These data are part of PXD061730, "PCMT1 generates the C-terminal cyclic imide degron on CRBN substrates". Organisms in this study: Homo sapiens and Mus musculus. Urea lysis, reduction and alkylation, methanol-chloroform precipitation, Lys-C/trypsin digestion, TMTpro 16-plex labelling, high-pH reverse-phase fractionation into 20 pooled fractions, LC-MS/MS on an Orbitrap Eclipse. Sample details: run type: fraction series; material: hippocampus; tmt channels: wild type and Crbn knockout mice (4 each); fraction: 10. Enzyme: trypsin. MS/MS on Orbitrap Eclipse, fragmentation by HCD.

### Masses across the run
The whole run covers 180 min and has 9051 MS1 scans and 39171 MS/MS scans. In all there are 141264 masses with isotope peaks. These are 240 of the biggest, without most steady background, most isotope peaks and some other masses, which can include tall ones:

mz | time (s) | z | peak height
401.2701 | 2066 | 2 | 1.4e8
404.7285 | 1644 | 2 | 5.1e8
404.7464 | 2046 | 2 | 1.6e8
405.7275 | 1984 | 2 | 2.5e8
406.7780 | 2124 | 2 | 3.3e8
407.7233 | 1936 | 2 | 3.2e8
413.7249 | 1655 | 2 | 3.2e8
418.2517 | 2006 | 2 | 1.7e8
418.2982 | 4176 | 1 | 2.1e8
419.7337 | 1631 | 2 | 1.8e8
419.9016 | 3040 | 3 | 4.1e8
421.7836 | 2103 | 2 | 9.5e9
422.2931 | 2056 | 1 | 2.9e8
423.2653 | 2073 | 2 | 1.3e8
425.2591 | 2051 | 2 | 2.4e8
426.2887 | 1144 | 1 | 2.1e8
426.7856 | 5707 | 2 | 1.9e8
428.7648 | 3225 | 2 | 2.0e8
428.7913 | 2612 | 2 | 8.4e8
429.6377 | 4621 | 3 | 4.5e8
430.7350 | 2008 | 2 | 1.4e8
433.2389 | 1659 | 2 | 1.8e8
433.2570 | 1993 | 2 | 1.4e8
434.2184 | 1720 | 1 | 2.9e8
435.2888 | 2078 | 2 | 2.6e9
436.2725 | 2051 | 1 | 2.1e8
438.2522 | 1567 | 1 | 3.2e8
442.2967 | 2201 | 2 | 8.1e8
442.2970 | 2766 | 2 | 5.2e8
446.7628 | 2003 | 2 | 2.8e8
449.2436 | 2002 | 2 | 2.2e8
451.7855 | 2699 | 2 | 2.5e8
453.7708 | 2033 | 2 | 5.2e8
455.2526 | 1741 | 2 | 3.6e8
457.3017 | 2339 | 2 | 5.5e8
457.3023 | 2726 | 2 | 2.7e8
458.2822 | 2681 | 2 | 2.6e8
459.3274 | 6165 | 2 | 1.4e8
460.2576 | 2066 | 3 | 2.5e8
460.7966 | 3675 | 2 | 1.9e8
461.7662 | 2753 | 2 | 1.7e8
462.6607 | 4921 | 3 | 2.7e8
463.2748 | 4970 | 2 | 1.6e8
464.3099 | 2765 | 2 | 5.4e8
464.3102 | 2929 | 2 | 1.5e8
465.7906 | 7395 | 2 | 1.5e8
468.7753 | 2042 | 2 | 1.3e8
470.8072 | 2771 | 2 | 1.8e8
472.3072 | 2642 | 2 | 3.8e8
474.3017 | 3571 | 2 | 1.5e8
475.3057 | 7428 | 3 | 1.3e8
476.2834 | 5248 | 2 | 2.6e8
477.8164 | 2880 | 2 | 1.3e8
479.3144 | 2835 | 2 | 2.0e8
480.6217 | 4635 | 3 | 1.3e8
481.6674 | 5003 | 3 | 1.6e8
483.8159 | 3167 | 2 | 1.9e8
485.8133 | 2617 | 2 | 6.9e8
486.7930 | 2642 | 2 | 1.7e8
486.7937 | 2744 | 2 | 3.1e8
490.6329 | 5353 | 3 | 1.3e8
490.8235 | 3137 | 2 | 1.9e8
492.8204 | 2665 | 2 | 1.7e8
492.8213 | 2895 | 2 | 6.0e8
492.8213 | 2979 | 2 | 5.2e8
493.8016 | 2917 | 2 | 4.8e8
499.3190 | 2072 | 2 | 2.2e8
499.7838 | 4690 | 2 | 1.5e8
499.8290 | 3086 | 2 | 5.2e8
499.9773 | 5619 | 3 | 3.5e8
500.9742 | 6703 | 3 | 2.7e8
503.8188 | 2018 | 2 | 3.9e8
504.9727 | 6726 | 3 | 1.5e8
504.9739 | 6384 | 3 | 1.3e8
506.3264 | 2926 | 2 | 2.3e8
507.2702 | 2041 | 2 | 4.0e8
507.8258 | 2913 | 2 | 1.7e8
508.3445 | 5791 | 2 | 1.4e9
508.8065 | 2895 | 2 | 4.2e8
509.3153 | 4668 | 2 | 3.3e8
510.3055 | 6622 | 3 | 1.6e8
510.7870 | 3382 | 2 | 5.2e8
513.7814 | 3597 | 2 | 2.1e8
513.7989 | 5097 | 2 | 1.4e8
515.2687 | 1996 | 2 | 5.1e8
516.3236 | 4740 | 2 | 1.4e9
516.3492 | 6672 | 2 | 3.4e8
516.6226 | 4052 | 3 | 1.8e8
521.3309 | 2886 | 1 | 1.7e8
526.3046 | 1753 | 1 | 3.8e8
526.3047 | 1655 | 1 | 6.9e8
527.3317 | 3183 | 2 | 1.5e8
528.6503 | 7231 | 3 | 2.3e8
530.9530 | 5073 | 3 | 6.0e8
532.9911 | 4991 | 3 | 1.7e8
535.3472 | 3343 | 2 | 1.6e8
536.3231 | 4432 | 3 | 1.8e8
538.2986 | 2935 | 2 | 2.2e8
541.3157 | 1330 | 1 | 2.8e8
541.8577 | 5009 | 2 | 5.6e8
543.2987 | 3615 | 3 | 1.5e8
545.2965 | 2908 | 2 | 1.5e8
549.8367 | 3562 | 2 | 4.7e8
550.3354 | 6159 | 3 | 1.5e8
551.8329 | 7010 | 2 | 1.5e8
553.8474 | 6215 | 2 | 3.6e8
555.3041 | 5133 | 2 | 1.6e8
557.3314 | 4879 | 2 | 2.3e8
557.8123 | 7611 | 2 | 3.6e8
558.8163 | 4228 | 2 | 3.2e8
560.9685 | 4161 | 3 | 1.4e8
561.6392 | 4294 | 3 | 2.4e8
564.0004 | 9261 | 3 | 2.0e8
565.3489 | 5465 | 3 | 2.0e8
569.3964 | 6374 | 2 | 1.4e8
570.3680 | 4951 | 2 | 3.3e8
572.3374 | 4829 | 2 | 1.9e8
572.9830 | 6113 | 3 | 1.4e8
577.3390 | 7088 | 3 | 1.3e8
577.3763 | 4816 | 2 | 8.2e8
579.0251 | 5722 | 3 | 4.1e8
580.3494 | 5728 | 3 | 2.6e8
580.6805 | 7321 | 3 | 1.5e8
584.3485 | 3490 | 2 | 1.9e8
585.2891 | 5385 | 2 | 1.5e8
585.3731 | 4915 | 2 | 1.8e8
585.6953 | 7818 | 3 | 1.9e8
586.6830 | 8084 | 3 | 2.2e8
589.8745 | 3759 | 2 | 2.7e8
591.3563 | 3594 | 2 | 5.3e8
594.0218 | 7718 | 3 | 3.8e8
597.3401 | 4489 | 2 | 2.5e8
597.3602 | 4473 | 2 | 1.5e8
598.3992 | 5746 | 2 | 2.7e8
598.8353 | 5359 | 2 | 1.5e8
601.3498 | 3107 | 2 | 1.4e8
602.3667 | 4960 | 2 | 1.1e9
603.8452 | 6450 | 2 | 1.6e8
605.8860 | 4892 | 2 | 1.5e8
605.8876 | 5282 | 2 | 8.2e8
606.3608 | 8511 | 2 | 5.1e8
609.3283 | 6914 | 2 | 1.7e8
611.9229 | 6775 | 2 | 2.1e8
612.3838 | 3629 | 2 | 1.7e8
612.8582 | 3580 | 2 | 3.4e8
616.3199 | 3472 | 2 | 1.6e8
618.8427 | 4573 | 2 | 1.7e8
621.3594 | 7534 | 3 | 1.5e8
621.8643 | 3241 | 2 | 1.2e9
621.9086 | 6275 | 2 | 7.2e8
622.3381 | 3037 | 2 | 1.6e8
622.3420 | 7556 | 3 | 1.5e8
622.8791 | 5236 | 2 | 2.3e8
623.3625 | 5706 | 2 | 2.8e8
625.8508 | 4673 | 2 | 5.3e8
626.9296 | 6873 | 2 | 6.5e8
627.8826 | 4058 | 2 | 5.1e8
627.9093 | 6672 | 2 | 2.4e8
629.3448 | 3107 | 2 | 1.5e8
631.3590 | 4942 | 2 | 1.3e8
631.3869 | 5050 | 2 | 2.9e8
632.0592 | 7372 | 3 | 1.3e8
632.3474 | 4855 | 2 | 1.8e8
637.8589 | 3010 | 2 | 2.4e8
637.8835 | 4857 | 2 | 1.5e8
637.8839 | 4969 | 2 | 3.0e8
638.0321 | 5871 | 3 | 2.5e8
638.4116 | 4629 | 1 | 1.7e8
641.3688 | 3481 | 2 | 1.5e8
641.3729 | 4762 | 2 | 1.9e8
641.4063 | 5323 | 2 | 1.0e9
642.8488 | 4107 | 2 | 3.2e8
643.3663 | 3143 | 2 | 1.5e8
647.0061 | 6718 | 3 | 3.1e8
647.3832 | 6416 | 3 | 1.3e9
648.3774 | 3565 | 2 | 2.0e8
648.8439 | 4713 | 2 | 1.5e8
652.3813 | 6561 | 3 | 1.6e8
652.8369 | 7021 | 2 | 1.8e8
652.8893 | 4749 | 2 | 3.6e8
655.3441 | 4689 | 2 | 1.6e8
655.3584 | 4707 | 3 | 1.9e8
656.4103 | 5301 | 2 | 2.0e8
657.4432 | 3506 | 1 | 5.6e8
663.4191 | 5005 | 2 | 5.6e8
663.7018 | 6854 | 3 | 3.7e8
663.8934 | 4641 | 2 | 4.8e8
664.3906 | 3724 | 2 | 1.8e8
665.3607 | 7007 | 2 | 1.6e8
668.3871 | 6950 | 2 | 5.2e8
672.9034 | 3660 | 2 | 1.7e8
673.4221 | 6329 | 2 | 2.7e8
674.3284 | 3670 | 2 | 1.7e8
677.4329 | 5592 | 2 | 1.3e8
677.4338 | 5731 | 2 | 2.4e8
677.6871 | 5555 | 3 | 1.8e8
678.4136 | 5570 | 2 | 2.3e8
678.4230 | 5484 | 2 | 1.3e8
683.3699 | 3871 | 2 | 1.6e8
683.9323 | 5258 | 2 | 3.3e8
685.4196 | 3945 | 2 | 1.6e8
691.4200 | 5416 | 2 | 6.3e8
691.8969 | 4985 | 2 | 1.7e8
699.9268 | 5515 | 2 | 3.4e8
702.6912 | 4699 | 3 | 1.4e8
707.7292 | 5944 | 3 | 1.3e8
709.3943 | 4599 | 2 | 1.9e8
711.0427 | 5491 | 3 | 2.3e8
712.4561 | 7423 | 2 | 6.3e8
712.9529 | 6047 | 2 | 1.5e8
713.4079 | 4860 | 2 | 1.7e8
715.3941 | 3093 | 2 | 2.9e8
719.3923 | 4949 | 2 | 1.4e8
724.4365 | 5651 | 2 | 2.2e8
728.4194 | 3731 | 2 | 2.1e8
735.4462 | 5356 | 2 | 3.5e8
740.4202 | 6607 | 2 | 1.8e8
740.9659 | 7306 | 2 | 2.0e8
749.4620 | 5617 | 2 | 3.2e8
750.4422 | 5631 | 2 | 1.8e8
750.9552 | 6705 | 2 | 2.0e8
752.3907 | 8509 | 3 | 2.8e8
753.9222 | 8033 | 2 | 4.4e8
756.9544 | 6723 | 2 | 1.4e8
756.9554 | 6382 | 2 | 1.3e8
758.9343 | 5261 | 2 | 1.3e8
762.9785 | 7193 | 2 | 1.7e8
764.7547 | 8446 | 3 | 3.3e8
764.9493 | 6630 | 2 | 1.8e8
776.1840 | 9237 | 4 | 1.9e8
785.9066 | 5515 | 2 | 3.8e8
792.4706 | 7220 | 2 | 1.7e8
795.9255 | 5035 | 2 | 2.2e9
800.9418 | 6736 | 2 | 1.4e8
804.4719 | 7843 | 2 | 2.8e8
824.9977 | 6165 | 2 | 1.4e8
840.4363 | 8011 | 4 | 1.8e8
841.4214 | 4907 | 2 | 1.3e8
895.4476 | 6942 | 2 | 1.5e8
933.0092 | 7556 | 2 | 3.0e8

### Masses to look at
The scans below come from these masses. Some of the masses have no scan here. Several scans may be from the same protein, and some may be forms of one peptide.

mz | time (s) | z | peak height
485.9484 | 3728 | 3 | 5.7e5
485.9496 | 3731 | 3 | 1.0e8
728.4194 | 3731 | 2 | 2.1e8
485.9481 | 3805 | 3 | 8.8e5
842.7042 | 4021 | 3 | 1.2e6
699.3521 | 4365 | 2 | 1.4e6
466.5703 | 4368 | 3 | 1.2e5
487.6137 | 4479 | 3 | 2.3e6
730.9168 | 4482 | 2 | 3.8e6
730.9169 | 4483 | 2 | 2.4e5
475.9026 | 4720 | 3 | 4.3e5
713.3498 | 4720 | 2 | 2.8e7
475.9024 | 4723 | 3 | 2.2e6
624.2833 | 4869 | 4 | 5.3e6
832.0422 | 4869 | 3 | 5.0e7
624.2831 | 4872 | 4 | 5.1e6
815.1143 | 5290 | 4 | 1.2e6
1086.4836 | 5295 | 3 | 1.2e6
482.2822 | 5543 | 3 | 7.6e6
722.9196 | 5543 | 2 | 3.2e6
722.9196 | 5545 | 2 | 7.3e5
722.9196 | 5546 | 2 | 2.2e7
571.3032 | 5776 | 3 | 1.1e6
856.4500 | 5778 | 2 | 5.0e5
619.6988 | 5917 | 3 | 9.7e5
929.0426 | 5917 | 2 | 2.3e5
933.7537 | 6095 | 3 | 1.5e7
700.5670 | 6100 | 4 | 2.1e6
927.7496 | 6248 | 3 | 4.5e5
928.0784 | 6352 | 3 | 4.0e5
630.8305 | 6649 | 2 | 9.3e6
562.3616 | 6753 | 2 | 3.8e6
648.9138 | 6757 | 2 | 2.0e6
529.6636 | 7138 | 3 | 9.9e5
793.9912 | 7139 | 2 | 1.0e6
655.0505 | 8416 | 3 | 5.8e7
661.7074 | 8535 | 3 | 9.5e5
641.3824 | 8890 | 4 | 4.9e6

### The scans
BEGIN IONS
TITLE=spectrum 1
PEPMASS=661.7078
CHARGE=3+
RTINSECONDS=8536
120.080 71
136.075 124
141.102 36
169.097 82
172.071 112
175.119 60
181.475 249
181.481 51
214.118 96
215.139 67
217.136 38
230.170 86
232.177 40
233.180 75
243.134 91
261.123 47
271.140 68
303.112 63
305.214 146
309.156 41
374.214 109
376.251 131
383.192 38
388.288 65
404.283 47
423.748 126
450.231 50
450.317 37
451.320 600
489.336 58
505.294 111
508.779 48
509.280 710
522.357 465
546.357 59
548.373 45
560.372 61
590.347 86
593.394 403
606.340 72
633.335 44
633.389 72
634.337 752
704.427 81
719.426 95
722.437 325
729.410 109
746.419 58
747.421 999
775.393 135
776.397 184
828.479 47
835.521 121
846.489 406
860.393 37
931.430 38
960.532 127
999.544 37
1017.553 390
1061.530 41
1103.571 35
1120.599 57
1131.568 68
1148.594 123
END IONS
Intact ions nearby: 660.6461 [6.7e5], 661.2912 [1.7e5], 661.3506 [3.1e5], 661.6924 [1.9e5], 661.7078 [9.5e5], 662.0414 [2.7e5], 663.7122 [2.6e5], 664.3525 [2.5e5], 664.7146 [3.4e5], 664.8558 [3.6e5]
Peaks accounted for: NG internal 172.071; VN internal 214.118; EI-CO internal 215.139; EI internal 243.134; VNG internal 271.140; NGM internal 303.112; intact tag 305.214; b1 376.251; y1 451.320; b2 505.294; y2 522.357; y3 593.394; a3 606.340; b3 634.337; y4-H2O 704.427; a4 719.426; y4 722.437; b4-H2O 729.410; b4 747.421; b5-H2O 828.479; y5 835.521; b5 846.489; b6 960.532; b7-H2O 999.544; b7 1017.553; y8-NH3 1120.599; b8-NH3 1131.568; b8 1148.594
Putative peptide: [TMTpro]-AEEIVNGMIEAAK[TMTpro] (0.99)
Source protein: Alanine--tRNA ligase, cytoplasmic (Aars1, Q8BGQ7)

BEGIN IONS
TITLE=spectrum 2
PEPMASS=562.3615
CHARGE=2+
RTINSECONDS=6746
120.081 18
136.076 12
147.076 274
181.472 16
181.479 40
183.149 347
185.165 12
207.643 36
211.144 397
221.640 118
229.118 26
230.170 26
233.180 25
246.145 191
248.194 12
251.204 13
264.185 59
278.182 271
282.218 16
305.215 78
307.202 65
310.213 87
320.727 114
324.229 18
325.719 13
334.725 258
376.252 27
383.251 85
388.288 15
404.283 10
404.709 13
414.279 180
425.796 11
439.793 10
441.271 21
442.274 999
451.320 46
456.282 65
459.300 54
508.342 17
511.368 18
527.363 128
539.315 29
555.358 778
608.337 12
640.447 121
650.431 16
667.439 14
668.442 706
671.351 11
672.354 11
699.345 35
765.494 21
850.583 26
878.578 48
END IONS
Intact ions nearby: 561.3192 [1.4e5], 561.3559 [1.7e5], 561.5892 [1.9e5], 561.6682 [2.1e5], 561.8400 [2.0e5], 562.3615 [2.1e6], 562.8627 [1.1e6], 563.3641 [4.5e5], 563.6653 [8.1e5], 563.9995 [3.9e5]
Peaks accounted for: y1 147.076; LP-CO internal 183.149; LP internal 211.144; y2-NH3 229.118; y2 246.145; intact tag 305.215; PLV internal 310.213; LLP internal 324.229; b4++ 383.251; a1 414.279; b5++ 439.793; b1 442.274; y4 456.282; a2 527.363; b2 555.358; a3 640.447; b3-H2O 650.431; b3 668.442; b4 765.494; a5 850.583; b5 878.578
Putative peptide: [TMTpro]-HLLPLVQ (0.98)
Source protein: Serine hydrolase BPHL (Bphl, Q8R164) (or a close relative)

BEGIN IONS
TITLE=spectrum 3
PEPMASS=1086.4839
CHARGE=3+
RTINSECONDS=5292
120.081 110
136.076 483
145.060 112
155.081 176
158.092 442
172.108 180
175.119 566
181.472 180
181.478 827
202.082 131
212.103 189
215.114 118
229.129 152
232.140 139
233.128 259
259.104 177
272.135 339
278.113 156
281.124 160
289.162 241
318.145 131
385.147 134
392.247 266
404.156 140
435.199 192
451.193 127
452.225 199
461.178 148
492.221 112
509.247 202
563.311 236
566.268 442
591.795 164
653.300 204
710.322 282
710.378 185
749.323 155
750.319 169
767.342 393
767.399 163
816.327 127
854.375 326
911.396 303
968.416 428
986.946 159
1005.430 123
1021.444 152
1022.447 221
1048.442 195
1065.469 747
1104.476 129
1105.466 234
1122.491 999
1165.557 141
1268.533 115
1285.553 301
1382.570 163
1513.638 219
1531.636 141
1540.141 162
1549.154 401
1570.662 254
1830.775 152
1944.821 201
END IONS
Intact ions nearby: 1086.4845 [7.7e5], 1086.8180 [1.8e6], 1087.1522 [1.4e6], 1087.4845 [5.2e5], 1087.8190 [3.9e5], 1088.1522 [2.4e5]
Peaks accounted for: imm(F) 120.081; imm(Y) 136.076; GS internal 145.060; GP internal 155.081; y1-NH3 158.092; y1 175.119; GGS internal 202.082; GGP internal 212.103; y2-NH3 215.114; y2 232.140; GGSG internal 259.104; y3-NH3 272.135; NY internal 278.113; y3 289.162; y7-H2O++ 318.145; b1 392.247; y4-NH3 435.199; y4 452.225; y5-NH3 492.221; y5 509.247; b3 563.311; y6 566.268; b9++ 591.795; y7 653.300; y8 710.322; b4 710.378; y9-NH3 750.319; y9 767.342; b5 767.399; y10 854.375; y11 911.396; y12 968.416; b18++ 986.946; y13-NH3 1048.442; y13 1065.469; y14-H2O 1104.476; y14-NH3 1105.466; y14 1122.491; b9-NH3 1165.557; y15-NH3 1268.533; y15 1285.553; y16-NH3 1382.570; y18 1513.638; y19 1570.662; y21 1830.775; y23 1944.821
Putative peptide: [TMTpro]-SGNFGGSRN[Deamidated]MGGPYGGGNYGPGGSGGSGGYGGR (0.90)
Source protein: Heterogeneous nuclear ribonucleoproteins A2/B1 (Hnrnpa2b1, O88569)

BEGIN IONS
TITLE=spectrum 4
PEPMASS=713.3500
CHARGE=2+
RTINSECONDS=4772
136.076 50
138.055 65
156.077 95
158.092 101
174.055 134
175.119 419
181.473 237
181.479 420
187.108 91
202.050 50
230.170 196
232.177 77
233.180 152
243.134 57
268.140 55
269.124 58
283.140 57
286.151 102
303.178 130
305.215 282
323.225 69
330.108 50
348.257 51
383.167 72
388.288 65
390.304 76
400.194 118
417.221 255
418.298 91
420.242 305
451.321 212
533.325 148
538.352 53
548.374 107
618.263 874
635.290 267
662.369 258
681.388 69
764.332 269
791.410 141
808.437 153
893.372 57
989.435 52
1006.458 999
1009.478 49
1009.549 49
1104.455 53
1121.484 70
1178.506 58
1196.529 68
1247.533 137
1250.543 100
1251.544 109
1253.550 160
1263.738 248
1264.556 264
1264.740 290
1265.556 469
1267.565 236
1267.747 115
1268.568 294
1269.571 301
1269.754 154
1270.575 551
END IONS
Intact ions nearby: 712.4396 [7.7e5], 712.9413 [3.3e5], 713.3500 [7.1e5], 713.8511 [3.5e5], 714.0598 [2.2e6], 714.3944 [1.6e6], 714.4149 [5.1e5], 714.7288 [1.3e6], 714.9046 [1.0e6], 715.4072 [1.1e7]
Peaks accounted for: y1-NH3 158.092; y1 175.119; y2-NH3 286.151; y2 303.178; intact tag 305.215; y3-NH3 400.194; y3 417.221; b1 420.242; b2 533.325; y4-NH3 618.263; y4 635.290; b3 662.369; y5 764.332; b4 791.410; y6 893.372; y7-NH3 989.435; y7 1006.458; b5 1009.478
Putative peptide: [TMTpro]-DLEEW[Dioxidation]NQR (0.90)
Source protein: Clathrin light chain B (Cltb, Q6IRU5)

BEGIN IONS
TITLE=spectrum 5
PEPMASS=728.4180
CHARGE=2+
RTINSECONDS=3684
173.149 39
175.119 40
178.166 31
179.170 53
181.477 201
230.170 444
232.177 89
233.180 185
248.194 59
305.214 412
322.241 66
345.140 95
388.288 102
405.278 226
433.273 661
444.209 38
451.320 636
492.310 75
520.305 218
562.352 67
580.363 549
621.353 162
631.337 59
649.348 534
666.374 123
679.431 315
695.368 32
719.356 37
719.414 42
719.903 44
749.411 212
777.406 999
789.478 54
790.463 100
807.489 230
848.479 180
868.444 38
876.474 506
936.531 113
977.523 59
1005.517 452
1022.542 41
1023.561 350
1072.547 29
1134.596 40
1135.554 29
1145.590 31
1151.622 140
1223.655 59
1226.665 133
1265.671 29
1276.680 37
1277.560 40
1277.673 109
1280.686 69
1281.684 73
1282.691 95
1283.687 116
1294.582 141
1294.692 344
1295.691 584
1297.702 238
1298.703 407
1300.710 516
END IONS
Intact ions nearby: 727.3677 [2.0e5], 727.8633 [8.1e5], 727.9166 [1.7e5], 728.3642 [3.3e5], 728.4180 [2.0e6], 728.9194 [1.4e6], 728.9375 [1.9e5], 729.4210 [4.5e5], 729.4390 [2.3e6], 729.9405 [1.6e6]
Peaks accounted for: intact tag 305.214; SEQ internal 345.140; a1 405.278; b1 433.273; SEQV internal 444.209; y1 451.320; a2 492.310; b2 520.305; y2-H2O 562.352; y2 580.363; a3 621.353; b3-H2O 631.337; b3 649.348; y3 679.431; p-H2O++ 719.414; p-NH3++ 719.903; a4 749.411; b4 777.406; y4-H2O 789.478; y4-NH3 790.463; y4 807.489; a5 848.479; b5 876.474; y5 936.531; a6 977.523; b6 1005.517; y6 1023.561
Putative peptide: [TMTpro]-QSEQVEK[TMTpro] (0.99)
Source protein: Clathrin light chain B (Cltb, Q6IRU5)

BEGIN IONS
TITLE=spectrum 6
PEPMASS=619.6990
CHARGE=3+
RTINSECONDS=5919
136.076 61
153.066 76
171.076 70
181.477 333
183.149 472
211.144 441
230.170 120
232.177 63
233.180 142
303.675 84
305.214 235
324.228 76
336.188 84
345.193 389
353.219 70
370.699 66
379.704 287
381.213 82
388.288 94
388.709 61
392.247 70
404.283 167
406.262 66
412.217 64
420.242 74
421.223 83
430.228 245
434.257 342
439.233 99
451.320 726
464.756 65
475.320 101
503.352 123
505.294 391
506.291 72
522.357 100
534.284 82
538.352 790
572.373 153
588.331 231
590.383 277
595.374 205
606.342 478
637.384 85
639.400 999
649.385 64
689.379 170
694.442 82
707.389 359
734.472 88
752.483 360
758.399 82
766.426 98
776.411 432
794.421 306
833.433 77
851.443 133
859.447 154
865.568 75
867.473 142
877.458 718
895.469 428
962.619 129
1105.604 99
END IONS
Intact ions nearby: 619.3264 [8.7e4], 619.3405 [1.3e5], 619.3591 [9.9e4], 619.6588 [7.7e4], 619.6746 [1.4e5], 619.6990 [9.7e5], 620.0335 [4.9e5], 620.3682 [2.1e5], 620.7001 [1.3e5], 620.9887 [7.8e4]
Peaks accounted for: PL-CO internal 183.149; PL internal 211.144; intact tag 305.214; PLL internal 324.228; a1 406.262; b1 434.257; y1 451.320; b2 505.294; y2 538.352; b3-H2O 588.331; b3 606.342; y3 639.400; b4-H2O 689.379; b4 707.389; y4-H2O 734.472; y4 752.483; a5 766.426; b5-H2O 776.411; b5 794.421; y5 865.568; a6 867.473; b6-H2O 877.458; b6 895.469; y6 962.619; b8 1105.604
Putative peptide: [TMTpro]-EATTSTPLLTSK[TMTpro] (0.99)
Source protein: Nuclear valosin-containing protein-like (Nvl, Q9DBY8)

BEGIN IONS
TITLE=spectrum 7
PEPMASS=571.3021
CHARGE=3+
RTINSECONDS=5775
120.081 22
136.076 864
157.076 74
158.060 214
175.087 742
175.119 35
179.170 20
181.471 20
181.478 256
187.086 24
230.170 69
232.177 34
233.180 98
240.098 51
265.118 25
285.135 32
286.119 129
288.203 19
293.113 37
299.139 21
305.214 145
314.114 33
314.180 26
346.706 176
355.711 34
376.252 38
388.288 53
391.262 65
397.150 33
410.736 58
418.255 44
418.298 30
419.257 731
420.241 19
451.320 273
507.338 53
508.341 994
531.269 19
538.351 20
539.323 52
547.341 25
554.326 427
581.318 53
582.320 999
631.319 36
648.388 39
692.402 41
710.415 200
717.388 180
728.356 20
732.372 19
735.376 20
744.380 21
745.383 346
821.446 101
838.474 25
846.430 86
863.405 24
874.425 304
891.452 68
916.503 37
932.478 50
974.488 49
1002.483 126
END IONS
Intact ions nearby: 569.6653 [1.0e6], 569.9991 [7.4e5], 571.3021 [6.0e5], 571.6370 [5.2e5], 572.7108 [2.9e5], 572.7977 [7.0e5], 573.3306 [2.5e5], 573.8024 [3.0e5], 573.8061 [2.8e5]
Peaks accounted for: imm(Y) 136.076; YE-CO internal 265.118; YE internal 293.113; intact tag 305.214; y3++ 355.711; a1 391.262; b1 419.257; y1 451.320; y2 508.341; a2 554.326; b2 582.320; y3-H2O 692.402; y3 710.415; a3 717.388; b3-NH3 728.356; b3 745.383; y4-NH3 821.446; y4 838.474; a4 846.430; b4 874.425; a5 974.488; b5 1002.483
Putative peptide: [TMTpro]-NYYEQW[Oxidation]GK[TMTpro] (0.90)
Source protein: Heterogeneous nuclear ribonucleoproteins A2/B1 (Hnrnpa2b1, O88569)

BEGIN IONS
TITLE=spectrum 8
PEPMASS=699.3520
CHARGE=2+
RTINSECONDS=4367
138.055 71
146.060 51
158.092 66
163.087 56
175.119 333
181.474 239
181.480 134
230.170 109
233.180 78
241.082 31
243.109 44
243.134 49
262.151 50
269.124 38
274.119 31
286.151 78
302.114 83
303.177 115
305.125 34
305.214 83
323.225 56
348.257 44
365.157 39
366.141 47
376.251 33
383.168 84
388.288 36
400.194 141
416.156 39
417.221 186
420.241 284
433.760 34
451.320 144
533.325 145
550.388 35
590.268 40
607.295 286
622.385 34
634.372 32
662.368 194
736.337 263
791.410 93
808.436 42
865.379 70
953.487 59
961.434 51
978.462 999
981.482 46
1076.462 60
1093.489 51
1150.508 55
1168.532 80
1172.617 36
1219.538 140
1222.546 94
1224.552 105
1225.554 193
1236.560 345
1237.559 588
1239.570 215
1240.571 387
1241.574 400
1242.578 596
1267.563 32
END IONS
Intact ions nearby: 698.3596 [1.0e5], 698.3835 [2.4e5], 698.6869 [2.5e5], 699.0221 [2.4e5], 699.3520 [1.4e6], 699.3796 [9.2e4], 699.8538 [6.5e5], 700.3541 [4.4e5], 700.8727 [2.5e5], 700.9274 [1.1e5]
Relative to scan 4, this peptide measures about 28.00 Da lighter. Shared peaks include scan 4's b1, b2, b3, b4, y1, y2 and y3. Moved by the same mass: scan 4's b5 to 981.482, y4 to 607.295, y5 to 736.337, y6 to 865.379, y7 to 978.462.
Peaks accounted for: y1-NH3 158.092; y1 175.119; y2-NH3 286.151; y2 303.177; intact tag 305.214; y3-NH3 400.194; y3 417.221; b1 420.241; b2 533.325; y4-NH3 590.268; y4 607.295; a3 634.372; b3 662.368; y5 736.337; b4 791.410; y6 865.379; a5 953.487; y7-NH3 961.434; y7 978.462; b5 981.482
Putative peptide: [TMTpro]-DLEEW[Trp->Kynurenin]NQR (0.90)
Source protein: Clathrin light chain B (Cltb, Q6IRU5)

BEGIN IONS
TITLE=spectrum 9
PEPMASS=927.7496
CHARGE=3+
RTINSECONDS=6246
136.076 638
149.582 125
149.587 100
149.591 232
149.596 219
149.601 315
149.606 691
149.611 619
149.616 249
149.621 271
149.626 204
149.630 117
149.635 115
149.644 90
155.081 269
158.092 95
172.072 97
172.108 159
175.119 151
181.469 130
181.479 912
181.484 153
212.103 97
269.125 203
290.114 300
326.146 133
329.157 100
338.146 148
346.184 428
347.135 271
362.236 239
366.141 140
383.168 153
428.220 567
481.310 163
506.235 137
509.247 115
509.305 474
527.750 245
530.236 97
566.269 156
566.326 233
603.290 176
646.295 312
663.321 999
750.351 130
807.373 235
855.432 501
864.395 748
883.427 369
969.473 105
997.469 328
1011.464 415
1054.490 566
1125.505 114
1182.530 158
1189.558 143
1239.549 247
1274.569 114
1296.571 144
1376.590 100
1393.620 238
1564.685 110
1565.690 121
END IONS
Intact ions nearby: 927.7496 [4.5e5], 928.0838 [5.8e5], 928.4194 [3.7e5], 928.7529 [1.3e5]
Peaks accounted for: imm(Y) 136.076; GP internal 155.081; y1-NH3 158.092; NG internal 172.072; y1 175.119; GGP internal 212.103; GGGP internal 269.125; y4-NH3 329.157; y4 346.184; b1 362.236; PGGGN internal 383.168; a2 481.310; y11++ 506.235; y5 509.247; b2 509.305; PGGGNF internal 530.236; y6 566.269; b3 566.326; y7-NH3 646.295; y7 663.321; y8 750.351; y9 807.373; a6 855.432; y10 864.395; b6 883.427; a7 969.473; b7 997.469; y11 1011.464; b8 1054.490; y12 1125.505; y13 1182.530; y14 1239.549; b10 1274.569; y15 1296.571; y16-NH3 1376.590; y16 1393.620; y19 1564.685; y19 iso1 1565.690
Putative peptide: [TMTpro]-GFGD[Dehydrated]GYNGYGGGPGGGNFGGSPGYGGGR (0.85)
Source protein: Heterogeneous nuclear ribonucleoproteins A2/B1 (Hnrnpa2b1, O88569)

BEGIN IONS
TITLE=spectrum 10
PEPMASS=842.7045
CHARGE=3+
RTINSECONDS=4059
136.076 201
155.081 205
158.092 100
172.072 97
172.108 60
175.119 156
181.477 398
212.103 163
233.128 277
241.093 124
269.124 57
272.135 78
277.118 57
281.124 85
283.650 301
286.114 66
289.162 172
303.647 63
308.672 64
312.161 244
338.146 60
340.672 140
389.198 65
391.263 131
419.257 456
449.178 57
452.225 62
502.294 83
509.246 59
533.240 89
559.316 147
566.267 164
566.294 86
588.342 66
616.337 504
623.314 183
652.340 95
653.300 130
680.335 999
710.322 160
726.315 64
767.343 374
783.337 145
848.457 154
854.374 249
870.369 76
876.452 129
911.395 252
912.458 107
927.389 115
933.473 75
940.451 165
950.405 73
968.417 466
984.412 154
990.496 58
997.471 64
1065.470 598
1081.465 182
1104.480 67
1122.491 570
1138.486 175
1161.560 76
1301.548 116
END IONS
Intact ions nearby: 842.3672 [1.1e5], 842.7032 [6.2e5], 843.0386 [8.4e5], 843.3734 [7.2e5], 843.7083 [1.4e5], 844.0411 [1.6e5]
Peaks accounted for: none made
Putative peptide: unknown

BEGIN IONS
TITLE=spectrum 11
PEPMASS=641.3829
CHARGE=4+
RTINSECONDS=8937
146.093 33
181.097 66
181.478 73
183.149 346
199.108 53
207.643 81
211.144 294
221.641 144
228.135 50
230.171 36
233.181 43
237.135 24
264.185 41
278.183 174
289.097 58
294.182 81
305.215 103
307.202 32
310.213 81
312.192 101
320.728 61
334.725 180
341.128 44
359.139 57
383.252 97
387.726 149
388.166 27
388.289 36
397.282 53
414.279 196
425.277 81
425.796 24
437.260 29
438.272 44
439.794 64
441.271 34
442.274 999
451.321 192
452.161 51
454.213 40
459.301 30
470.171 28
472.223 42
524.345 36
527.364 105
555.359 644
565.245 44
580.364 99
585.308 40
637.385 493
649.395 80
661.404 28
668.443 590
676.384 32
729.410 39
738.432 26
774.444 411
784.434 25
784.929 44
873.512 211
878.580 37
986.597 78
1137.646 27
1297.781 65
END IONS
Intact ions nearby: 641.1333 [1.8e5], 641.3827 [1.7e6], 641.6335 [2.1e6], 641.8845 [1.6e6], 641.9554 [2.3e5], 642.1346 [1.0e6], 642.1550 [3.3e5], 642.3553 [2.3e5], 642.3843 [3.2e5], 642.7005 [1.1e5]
Against scan 2, the neutral mass is about 1438.79 Da heavier. Recurring here: scan 2's b1, b2, b3, b4++, b5 and b5++.
Peaks accounted for: PT-H2O internal 181.097; LP-CO internal 183.149; PT internal 199.108; LP internal 211.144; b1++ 221.641; VQ internal 228.135; VH internal 237.135; b2++ 278.183; QC[Carbamidomethyl] internal 289.097; PTL-H2O internal 294.182; intact tag 305.215; PLV internal 310.213; PTL internal 312.192; b3++ 334.725; C[Carbamidomethyl]PT-H2O internal 341.128; C[Carbamidomethyl]PT internal 359.139; b4++ 383.252; y4++ 387.726; VQC[Carbamidomethyl] internal 388.166; a1 414.279; PTLI internal 425.277; y5++ 437.260; PLVQ internal 438.272; b5++ 439.794; b1 442.274; y1 451.321; C[Carbamidomethyl]PTL internal 472.223; PTLIV internal 524.345; a2 527.364; b2 555.359; y2 580.364; y3 637.385; y9++ 649.395; PTLIVH internal 661.404; b3 668.443; y10++ 729.410; y4 774.444; y11-H2O++ 784.434; y11-NH3++ 784.929; y5 873.512; b5 878.580; y6 986.597; y9 1297.781
Putative peptide: [TMTpro]-HLLPLVQC[Carbamidomethyl]PTLIVHGEK[TMTpro] (0.99)
Source protein: Serine hydrolase BPHL (Bphl, Q8R164)

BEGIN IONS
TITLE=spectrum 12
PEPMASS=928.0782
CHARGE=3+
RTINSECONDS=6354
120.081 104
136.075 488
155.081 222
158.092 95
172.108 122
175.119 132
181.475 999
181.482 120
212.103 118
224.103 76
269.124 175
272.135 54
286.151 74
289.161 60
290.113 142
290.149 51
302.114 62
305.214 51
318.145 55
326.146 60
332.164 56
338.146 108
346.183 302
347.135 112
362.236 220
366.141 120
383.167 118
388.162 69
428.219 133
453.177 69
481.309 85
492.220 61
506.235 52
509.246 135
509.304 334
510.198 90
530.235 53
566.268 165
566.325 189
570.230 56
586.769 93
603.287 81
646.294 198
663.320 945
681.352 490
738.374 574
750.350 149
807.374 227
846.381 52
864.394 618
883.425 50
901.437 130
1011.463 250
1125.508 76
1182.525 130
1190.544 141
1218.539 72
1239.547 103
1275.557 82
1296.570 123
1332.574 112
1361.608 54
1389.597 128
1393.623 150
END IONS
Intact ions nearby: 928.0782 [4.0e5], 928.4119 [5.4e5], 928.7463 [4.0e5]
Compared with scan 9, this peptide measures about 0.99 Da heavier. The peaks in common include scan 9's y10, y11, y11++, y12, y13, y14, y15 and y16. Moved by the same mass: that scan's b10 to 1275.557.
Peaks accounted for: imm(F) 120.081; imm(Y) 136.075; GP internal 155.081; y1-NH3 158.092; y1 175.119; GGP internal 212.103; GGGP internal 269.124; y3-NH3 272.135; y3 289.161; intact tag 305.214; PGY internal 318.145; y7++ 332.164; y4 346.183; b1 362.236; PGGGN internal 383.167; a2 481.309; y5-NH3 492.220; y11++ 506.235; y5 509.246; b2 509.304; PGGGNF internal 530.235; y6 566.268; b3 566.325; y7-NH3 646.294; y7 663.320; b4 681.352; b5 738.374; y8 750.350; y9 807.374; y10-H2O 846.381; y10 864.394; b6-H2O 883.425; b6 901.437; y11 1011.463; y12 1125.508; y13 1182.525; a9 1190.544; b9 1218.539; y14 1239.547; b10 1275.557; y15 1296.570; b11 1332.574; a12 1361.608; b12 1389.597; y16 1393.623
Putative peptide: [TMTpro]-GFGDGYN[Ammonia-loss]GYGGGPGGGNFGGSPGYGGGR (0.70)
Source protein: Heterogeneous nuclear ribonucleoproteins A2/B1 (Hnrnpa2b1, O88569), if the peptide is right

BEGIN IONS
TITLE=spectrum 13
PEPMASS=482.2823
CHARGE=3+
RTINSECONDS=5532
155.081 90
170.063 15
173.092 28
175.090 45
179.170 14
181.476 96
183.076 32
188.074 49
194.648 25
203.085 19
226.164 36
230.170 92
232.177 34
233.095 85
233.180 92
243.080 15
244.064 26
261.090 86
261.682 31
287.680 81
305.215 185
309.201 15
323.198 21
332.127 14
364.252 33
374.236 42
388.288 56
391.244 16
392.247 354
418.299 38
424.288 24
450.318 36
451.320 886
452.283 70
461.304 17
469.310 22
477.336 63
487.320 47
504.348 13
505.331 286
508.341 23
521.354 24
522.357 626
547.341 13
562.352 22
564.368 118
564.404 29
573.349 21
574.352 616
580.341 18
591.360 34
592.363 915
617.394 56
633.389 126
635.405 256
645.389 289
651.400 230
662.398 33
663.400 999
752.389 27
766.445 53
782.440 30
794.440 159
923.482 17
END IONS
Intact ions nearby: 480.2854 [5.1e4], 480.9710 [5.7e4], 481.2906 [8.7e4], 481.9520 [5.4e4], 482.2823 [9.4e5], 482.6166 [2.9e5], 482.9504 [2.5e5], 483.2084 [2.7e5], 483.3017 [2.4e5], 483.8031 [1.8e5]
Peaks accounted for: AM-CO internal 175.090; AM internal 203.085; y1++ 226.164; ME-CO internal 233.095; ME-H2O internal 243.080; ME internal 261.090; y2++ 261.682; intact tag 305.215; AME internal 332.127; a1 364.252; b1 392.247; y1 451.320; a2 477.336; b2-H2O 487.320; y2-H2O 504.348; b2 505.331; y2 522.357; a3 564.368; b3-H2O 574.352; b3 592.363; y3-H2O 633.389; a4 635.405; b4-H2O 645.389; y3 651.400; b4 663.400; a5 766.445; y4 782.440; b5 794.440; b6 923.482
Putative peptide: [TMTpro]-SLSAMEAK[TMTpro] (0.99)
Source protein: Alanine--tRNA ligase, cytoplasmic (Aars1, Q8BGQ7)

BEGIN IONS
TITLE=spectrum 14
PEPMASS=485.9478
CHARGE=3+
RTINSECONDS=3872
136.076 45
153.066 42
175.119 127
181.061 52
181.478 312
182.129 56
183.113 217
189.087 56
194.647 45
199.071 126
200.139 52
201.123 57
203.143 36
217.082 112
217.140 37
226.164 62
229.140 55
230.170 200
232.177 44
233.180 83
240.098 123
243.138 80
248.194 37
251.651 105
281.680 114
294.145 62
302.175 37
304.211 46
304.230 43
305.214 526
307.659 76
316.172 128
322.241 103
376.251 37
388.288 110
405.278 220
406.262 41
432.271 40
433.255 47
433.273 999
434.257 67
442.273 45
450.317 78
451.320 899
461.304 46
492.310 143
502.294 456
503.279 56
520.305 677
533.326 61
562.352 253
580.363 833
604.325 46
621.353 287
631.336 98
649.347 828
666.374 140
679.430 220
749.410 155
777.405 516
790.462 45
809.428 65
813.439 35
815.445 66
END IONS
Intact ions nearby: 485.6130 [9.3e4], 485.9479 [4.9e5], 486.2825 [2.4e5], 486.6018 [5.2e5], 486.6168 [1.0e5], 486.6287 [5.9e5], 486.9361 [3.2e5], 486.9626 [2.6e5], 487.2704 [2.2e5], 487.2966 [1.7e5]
The same neutral mass as scan 5, in a different charge state, but 3 min later. Shared peaks include scan 5's b1, b2, b3, b4, y1, y2 and y3.
Peaks accounted for: SE-CO internal 189.087; SE-H2O internal 199.071; SE internal 217.082; y1++ 226.164; y2-H2O++ 281.680; intact tag 305.214; a1 405.278; b1 433.273; y1 451.320; a2 492.310; b2-H2O 502.294; b2-NH3 503.279; b2 520.305; y2-H2O 562.352; y2 580.363; a3 621.353; b3-H2O 631.336; b3 649.347; y3 679.430; a4 749.410; b4 777.405; y4-NH3 790.462
Putative peptide: [TMTpro]-QSEQVEK[TMTpro] (0.99)
Source protein: Clathrin light chain B (Cltb, Q6IRU5)

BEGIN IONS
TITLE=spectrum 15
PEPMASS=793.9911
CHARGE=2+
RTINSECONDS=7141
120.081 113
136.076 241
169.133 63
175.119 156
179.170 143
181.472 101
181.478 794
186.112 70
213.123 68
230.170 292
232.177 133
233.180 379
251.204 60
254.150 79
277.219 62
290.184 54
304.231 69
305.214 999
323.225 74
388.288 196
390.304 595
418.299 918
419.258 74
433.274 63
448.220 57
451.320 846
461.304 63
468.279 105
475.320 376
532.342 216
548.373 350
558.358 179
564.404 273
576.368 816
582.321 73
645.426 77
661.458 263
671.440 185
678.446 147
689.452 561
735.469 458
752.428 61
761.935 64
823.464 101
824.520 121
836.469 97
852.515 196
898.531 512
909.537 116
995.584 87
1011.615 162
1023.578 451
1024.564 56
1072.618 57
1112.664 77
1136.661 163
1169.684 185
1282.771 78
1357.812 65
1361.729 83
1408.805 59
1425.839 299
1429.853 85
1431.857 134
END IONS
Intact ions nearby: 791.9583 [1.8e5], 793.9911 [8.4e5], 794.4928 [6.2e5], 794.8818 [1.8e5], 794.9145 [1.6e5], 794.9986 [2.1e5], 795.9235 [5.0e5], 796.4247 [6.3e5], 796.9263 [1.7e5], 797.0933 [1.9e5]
Peaks accounted for: imm(Y) 136.076; intact tag 305.214; a1 390.304; b1 418.299; IYGN internal 448.220; y1 451.320; b2 475.320; a3 548.373; b3-H2O 558.358; y2 564.404; b3 576.368; a4 661.458; b4-H2O 671.440; y3 678.446; b4 689.452; y4 735.469; a5 824.520; b5 852.515; y5 898.531; b6 909.537; a7 995.584; y6 1011.615; b7 1023.578; y7 1112.664; b8 1136.661; y8 1169.684
Putative peptide: [TMTpro]-IGTIYGNLK[TMTpro] (0.99)
Source protein: Alanine--tRNA ligase, cytoplasmic (Aars1, Q8BGQ7)

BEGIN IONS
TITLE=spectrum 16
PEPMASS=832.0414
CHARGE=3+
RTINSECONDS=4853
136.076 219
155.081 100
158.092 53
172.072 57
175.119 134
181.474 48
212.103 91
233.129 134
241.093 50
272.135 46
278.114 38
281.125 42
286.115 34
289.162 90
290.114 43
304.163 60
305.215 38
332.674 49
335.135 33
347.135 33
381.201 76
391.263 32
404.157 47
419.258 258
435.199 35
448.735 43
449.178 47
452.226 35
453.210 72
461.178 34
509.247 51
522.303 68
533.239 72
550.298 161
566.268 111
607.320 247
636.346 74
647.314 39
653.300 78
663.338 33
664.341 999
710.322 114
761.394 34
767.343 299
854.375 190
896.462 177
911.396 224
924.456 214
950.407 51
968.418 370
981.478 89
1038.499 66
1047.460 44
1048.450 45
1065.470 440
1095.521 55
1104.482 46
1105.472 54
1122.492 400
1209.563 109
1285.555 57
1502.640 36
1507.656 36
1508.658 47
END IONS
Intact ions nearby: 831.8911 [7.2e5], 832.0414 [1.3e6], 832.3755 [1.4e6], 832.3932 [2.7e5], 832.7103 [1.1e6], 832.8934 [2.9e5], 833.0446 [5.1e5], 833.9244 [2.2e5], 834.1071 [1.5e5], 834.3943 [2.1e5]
Against scan 3, the neutral mass is about 763.33 Da lighter. The peaks in common include scan 3's y8, y9, y10, y11, y12, y13, y14 and y15.
Peaks accounted for: imm(Y) 136.076; GP internal 155.081; y1-NH3 158.092; GN internal 172.072; y1 175.119; GGP internal 212.103; y3-NH3 272.135; NY internal 278.114; GGGN internal 286.115; y3 289.162; intact tag 305.215; GNY internal 335.135; a1 391.263; b1 419.258; y4-NH3 435.199; y4 452.226; y5 509.247; a2 522.303; y13++ 533.239; b2 550.298; y6 566.268; b3 607.320; a4 636.346; b4-NH3 647.314; y7 653.300; b4 664.341; y8 710.322; b5 761.394; y9 767.343; y10 854.375; a6 896.462; y11 911.396; b6 924.456; y12-H2O 950.407; y12 968.418; b7 981.478; b8 1038.499; y13-H2O 1047.460; y13-NH3 1048.450; y13 1065.470; b9 1095.521; y14-H2O 1104.482; y14-NH3 1105.472; y14 1122.492; b10 1209.563; y15 1285.555
Putative peptide: [TMTpro]-NMGGPYGGGNYGPGGSGGSGGYGGR (0.99)
Source protein: Heterogeneous nuclear ribonucleoproteins A2/B1 (Hnrnpa2b1, O88569)

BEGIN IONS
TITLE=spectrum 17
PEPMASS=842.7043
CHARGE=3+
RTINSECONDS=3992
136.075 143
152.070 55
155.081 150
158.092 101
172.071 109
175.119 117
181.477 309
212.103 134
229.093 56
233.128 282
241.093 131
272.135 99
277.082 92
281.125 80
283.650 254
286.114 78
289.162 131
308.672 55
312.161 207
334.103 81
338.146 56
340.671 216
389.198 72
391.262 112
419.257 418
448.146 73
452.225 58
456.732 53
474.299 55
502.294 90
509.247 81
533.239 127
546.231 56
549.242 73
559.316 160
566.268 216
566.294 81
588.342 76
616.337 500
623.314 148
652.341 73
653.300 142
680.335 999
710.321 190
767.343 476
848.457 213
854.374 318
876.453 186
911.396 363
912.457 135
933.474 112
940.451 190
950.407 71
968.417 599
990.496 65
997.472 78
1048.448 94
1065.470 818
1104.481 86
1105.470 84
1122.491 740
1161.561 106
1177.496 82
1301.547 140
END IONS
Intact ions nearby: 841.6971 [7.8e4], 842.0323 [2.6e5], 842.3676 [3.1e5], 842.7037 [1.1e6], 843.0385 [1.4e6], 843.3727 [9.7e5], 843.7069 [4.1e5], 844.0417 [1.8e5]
Peaks accounted for: none made
Putative peptide: unassigned

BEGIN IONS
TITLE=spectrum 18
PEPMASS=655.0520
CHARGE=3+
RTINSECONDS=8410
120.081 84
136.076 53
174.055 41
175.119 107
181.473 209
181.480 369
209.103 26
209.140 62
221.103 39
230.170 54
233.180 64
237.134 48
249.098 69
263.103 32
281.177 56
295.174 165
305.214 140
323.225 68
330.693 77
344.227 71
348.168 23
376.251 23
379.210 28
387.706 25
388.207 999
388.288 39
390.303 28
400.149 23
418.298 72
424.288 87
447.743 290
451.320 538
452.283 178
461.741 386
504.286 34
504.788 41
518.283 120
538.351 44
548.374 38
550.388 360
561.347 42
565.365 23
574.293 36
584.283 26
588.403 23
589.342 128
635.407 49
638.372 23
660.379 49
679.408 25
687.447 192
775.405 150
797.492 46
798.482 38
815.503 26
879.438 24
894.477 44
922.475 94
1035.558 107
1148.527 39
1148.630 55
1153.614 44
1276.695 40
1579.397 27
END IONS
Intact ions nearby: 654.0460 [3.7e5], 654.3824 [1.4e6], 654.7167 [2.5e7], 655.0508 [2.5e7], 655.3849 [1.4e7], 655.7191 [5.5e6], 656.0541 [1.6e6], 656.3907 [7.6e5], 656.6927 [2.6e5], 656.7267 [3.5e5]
Peaks accounted for: imm(F) 120.081; HA internal 209.103; HV-CO internal 209.140; HV internal 237.134; DF internal 263.103; b2++ 295.174; intact tag 305.214; b3++ 330.693; y3++ 344.227; LQH internal 379.210; b4++ 388.207; a1 424.288; y1 451.320; b1 452.283; b5++ 461.741; b6++ 518.283; y2 550.388; a2 561.347; b2 589.342; b3 660.379; y3 687.447; b4 775.405; y4-H2O 797.492; y4-NH3 798.482; y4 815.503; a5 894.477; b5 922.475; b6 1035.558; b8 1276.695
Putative peptide: [TMTpro]-FHADFLLQHVK[TMTpro] (0.99)
Source protein: Serine hydrolase BPHL (Bphl, Q8R164)

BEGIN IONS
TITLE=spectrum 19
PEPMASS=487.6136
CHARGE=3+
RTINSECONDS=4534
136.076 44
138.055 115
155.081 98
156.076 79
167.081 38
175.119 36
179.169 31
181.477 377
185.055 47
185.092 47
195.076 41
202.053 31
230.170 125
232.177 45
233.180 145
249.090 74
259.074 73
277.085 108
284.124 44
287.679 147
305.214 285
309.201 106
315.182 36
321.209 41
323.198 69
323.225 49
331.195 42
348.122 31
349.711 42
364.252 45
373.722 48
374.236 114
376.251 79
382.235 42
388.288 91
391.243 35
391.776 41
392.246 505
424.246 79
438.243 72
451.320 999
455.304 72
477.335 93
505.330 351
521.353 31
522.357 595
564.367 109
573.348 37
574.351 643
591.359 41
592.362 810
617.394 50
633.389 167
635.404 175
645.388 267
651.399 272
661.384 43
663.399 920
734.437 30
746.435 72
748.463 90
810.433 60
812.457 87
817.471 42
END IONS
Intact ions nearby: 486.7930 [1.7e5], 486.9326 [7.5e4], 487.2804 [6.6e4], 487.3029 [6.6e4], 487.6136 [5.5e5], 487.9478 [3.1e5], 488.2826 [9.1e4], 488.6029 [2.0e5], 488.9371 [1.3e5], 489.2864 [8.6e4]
Compared with scan 13, this peptide measures about 15.99 Da heavier. The peaks in common include scan 13's b1, b2, b3, b4, y1, y2 and y3. Moved by the same mass: scan 13's b5 to 810.433.
Peaks accounted for: M[Oxidation]E-CO internal 249.090; M[Oxidation]E-H2O internal 259.074; M[Oxidation]E internal 277.085; intact tag 305.214; AM[Oxidation]E internal 348.122; a1 364.252; b1 392.246; y1 451.320; a2 477.335; b2 505.330; y2 522.357; a3 564.367; b3-H2O 574.351; b3 592.362; y3-H2O 633.389; a4 635.404; b4-H2O 645.388; y3 651.399; b4 663.399; y4-CH4SO 734.437; b5-CH4SO 746.435; b5 810.433
Putative peptide: [TMTpro]-SLSAM[Oxidation]EAK[TMTpro] (0.99)
Source protein: Alanine--tRNA ligase, cytoplasmic (Aars1, Q8BGQ7)

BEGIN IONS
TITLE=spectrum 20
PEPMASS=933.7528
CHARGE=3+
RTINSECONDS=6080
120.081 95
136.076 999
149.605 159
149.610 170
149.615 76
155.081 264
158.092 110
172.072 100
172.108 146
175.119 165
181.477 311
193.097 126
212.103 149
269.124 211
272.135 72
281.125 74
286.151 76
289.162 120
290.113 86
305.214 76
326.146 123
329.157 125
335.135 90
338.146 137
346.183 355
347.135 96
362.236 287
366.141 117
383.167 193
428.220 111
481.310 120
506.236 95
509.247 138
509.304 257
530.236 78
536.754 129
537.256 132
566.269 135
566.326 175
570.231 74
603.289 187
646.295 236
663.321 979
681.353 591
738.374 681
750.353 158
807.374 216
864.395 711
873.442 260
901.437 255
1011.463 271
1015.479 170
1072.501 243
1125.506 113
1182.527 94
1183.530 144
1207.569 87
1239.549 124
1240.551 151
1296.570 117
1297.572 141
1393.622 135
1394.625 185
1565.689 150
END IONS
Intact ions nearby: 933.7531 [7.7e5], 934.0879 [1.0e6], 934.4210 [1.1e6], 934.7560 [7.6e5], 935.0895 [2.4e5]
Compared with scan 9, the neutral mass is about 18.01 Da heavier. Shared peaks include scan 9's y10, y11, y11++, y12, y13, y14, y15 and y16. Moved by the same mass: that scan's b6 to 901.437, b7 to 1015.479, b8 to 1072.501.
Peaks accounted for: imm(F) 120.081; imm(Y) 136.076; GP internal 155.081; y1-NH3 158.092; NG internal 172.072; y1 175.119; GGP internal 212.103; GGGP internal 269.124; y3-NH3 272.135; y3 289.162; intact tag 305.214; y4-NH3 329.157; GYN internal 335.135; y4 346.183; b1 362.236; PGGGN internal 383.167; a2 481.310; y11++ 506.236; y5 509.247; b2 509.304; PGGGNF internal 530.236; y6 566.269; b3 566.326; y7-NH3 646.295; y7 663.321; b4 681.353; b5 738.374; y8 750.353; y9 807.374; y10 864.395; a6 873.442; b6 901.437; y11 1011.463; b7 1015.479; b8 1072.501; y12 1125.506; y13 1182.527; y14 1239.549; y14 iso1 1240.551; y15 1296.570; y15 iso1 1297.572; y16 1393.622; y16 iso1 1394.625
Putative peptide: [TMTpro]-GFGDGYNGYGGGPGGGNFGGSPGYGGGR (0.99)
Source protein: Heterogeneous nuclear ribonucleoproteins A2/B1 (Hnrnpa2b1, O88569)

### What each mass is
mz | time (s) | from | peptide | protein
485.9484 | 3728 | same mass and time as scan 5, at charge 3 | [TMTpro]-QSEQVEK[TMTpro] | Cltb
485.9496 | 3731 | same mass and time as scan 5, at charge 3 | [TMTpro]-QSEQVEK[TMTpro] | Cltb
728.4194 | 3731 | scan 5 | [TMTpro]-QSEQVEK[TMTpro] | Cltb
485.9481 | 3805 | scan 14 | [TMTpro]-QSEQVEK[TMTpro] | Cltb
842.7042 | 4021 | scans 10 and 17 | unknown | -
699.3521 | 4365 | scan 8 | [TMTpro]-DLEEW[Trp->Kynurenin]NQR | Cltb
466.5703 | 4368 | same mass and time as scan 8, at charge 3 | [TMTpro]-DLEEW[Trp->Kynurenin]NQR | Cltb
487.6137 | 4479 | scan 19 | [TMTpro]-SLSAM[Oxidation]EAK[TMTpro] | Aars1
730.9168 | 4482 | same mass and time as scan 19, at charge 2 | [TMTpro]-SLSAM[Oxidation]EAK[TMTpro] | Aars1
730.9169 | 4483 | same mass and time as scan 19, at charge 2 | [TMTpro]-SLSAM[Oxidation]EAK[TMTpro] | Aars1
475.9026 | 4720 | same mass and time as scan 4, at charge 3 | [TMTpro]-DLEEW[Dioxidation]NQR | Cltb
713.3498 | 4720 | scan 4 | [TMTpro]-DLEEW[Dioxidation]NQR | Cltb
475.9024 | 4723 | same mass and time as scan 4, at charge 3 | [TMTpro]-DLEEW[Dioxidation]NQR | Cltb
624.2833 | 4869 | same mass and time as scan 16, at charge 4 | [TMTpro]-NMGGPYGGGNYGPGGSGGSGGYGGR | Hnrnpa2b1
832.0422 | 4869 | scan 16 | [TMTpro]-NMGGPYGGGNYGPGGSGGSGGYGGR | Hnrnpa2b1
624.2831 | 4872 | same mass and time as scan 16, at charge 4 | [TMTpro]-NMGGPYGGGNYGPGGSGGSGGYGGR | Hnrnpa2b1
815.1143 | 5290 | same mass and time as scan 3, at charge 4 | [TMTpro]-SGNFGGSRN[Deamidated]MGGPYGGGNYGPGGSGGSGGYGGR | Hnrnpa2b1
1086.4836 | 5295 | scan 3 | [TMTpro]-SGNFGGSRN[Deamidated]MGGPYGGGNYGPGGSGGSGGYGGR | Hnrnpa2b1
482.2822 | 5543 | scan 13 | [TMTpro]-SLSAMEAK[TMTpro] | Aars1
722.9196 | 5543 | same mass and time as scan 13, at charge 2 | [TMTpro]-SLSAMEAK[TMTpro] | Aars1
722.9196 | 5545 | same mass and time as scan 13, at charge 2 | [TMTpro]-SLSAMEAK[TMTpro] | Aars1
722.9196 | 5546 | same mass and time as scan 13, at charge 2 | [TMTpro]-SLSAMEAK[TMTpro] | Aars1
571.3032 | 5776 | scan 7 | [TMTpro]-NYYEQW[Oxidation]GK[TMTpro] | Hnrnpa2b1
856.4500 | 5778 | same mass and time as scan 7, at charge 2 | [TMTpro]-NYYEQW[Oxidation]GK[TMTpro] | Hnrnpa2b1
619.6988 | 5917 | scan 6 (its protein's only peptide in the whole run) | [TMTpro]-EATTSTPLLTSK[TMTpro] | Nvl (rests on one peptide)
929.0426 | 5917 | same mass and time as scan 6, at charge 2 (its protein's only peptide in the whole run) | [TMTpro]-EATTSTPLLTSK[TMTpro] | Nvl (rests on one peptide)
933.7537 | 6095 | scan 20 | [TMTpro]-GFGDGYNGYGGGPGGGNFGGSPGYGGGR | Hnrnpa2b1
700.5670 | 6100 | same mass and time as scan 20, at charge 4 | [TMTpro]-GFGDGYNGYGGGPGGGNFGGSPGYGGGR | Hnrnpa2b1
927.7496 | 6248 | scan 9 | [TMTpro]-GFGD[Dehydrated]GYNGYGGGPGGGNFGGSPGYGGGR | Hnrnpa2b1
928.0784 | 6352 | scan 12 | [TMTpro]-GFGDGYN[Ammonia-loss]GYGGGPGGGNFGGSPGYGGGR (uncertain) | Hnrnpa2b1, if the peptide is right
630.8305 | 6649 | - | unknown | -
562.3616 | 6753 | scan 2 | [TMTpro]-HLLPLVQ | Bphl (or a close relative)
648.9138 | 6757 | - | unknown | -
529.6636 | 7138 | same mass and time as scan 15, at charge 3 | [TMTpro]-IGTIYGNLK[TMTpro] | Aars1
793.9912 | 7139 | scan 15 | [TMTpro]-IGTIYGNLK[TMTpro] | Aars1
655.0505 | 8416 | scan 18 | [TMTpro]-FHADFLLQHVK[TMTpro] | Bphl
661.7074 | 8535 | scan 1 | [TMTpro]-AEEIVNGMIEAAK[TMTpro] | Aars1
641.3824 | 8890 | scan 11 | [TMTpro]-HLLPLVQC[Carbamidomethyl]PTLIVHGEK[TMTpro] | Bphl

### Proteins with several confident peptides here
- Scans 1, 13, 15 and 19: 3 peptides of Alanine--tRNA ligase, cytoplasmic (Aars1, Q8BGQ7). These scans cover residues 576-584, 652-664 and 773-780 of its 968 residues.
- Scans 2, 11 and 18: 3 peptides of Serine hydrolase BPHL (Bphl, Q8R164). These scans cover residues 227-243 and 250-260 of its 291 residues. 1 of the peptides could also come from a close relative.
- Scans 3, 7, 9, 16 and 20: 4 peptides of Heterogeneous nuclear ribonucleoproteins A2/B1 (Hnrnpa2b1, O88569). These scans cover residues 39-46, 239-266 and 318-350 of its 353 residues. Scan 12 may belong here too.
- Scans 4, 5, 8 and 14: 2 peptides of Clathrin light chain B (Cltb, Q6IRU5). These scans cover residues 135-149 of its 229 residues.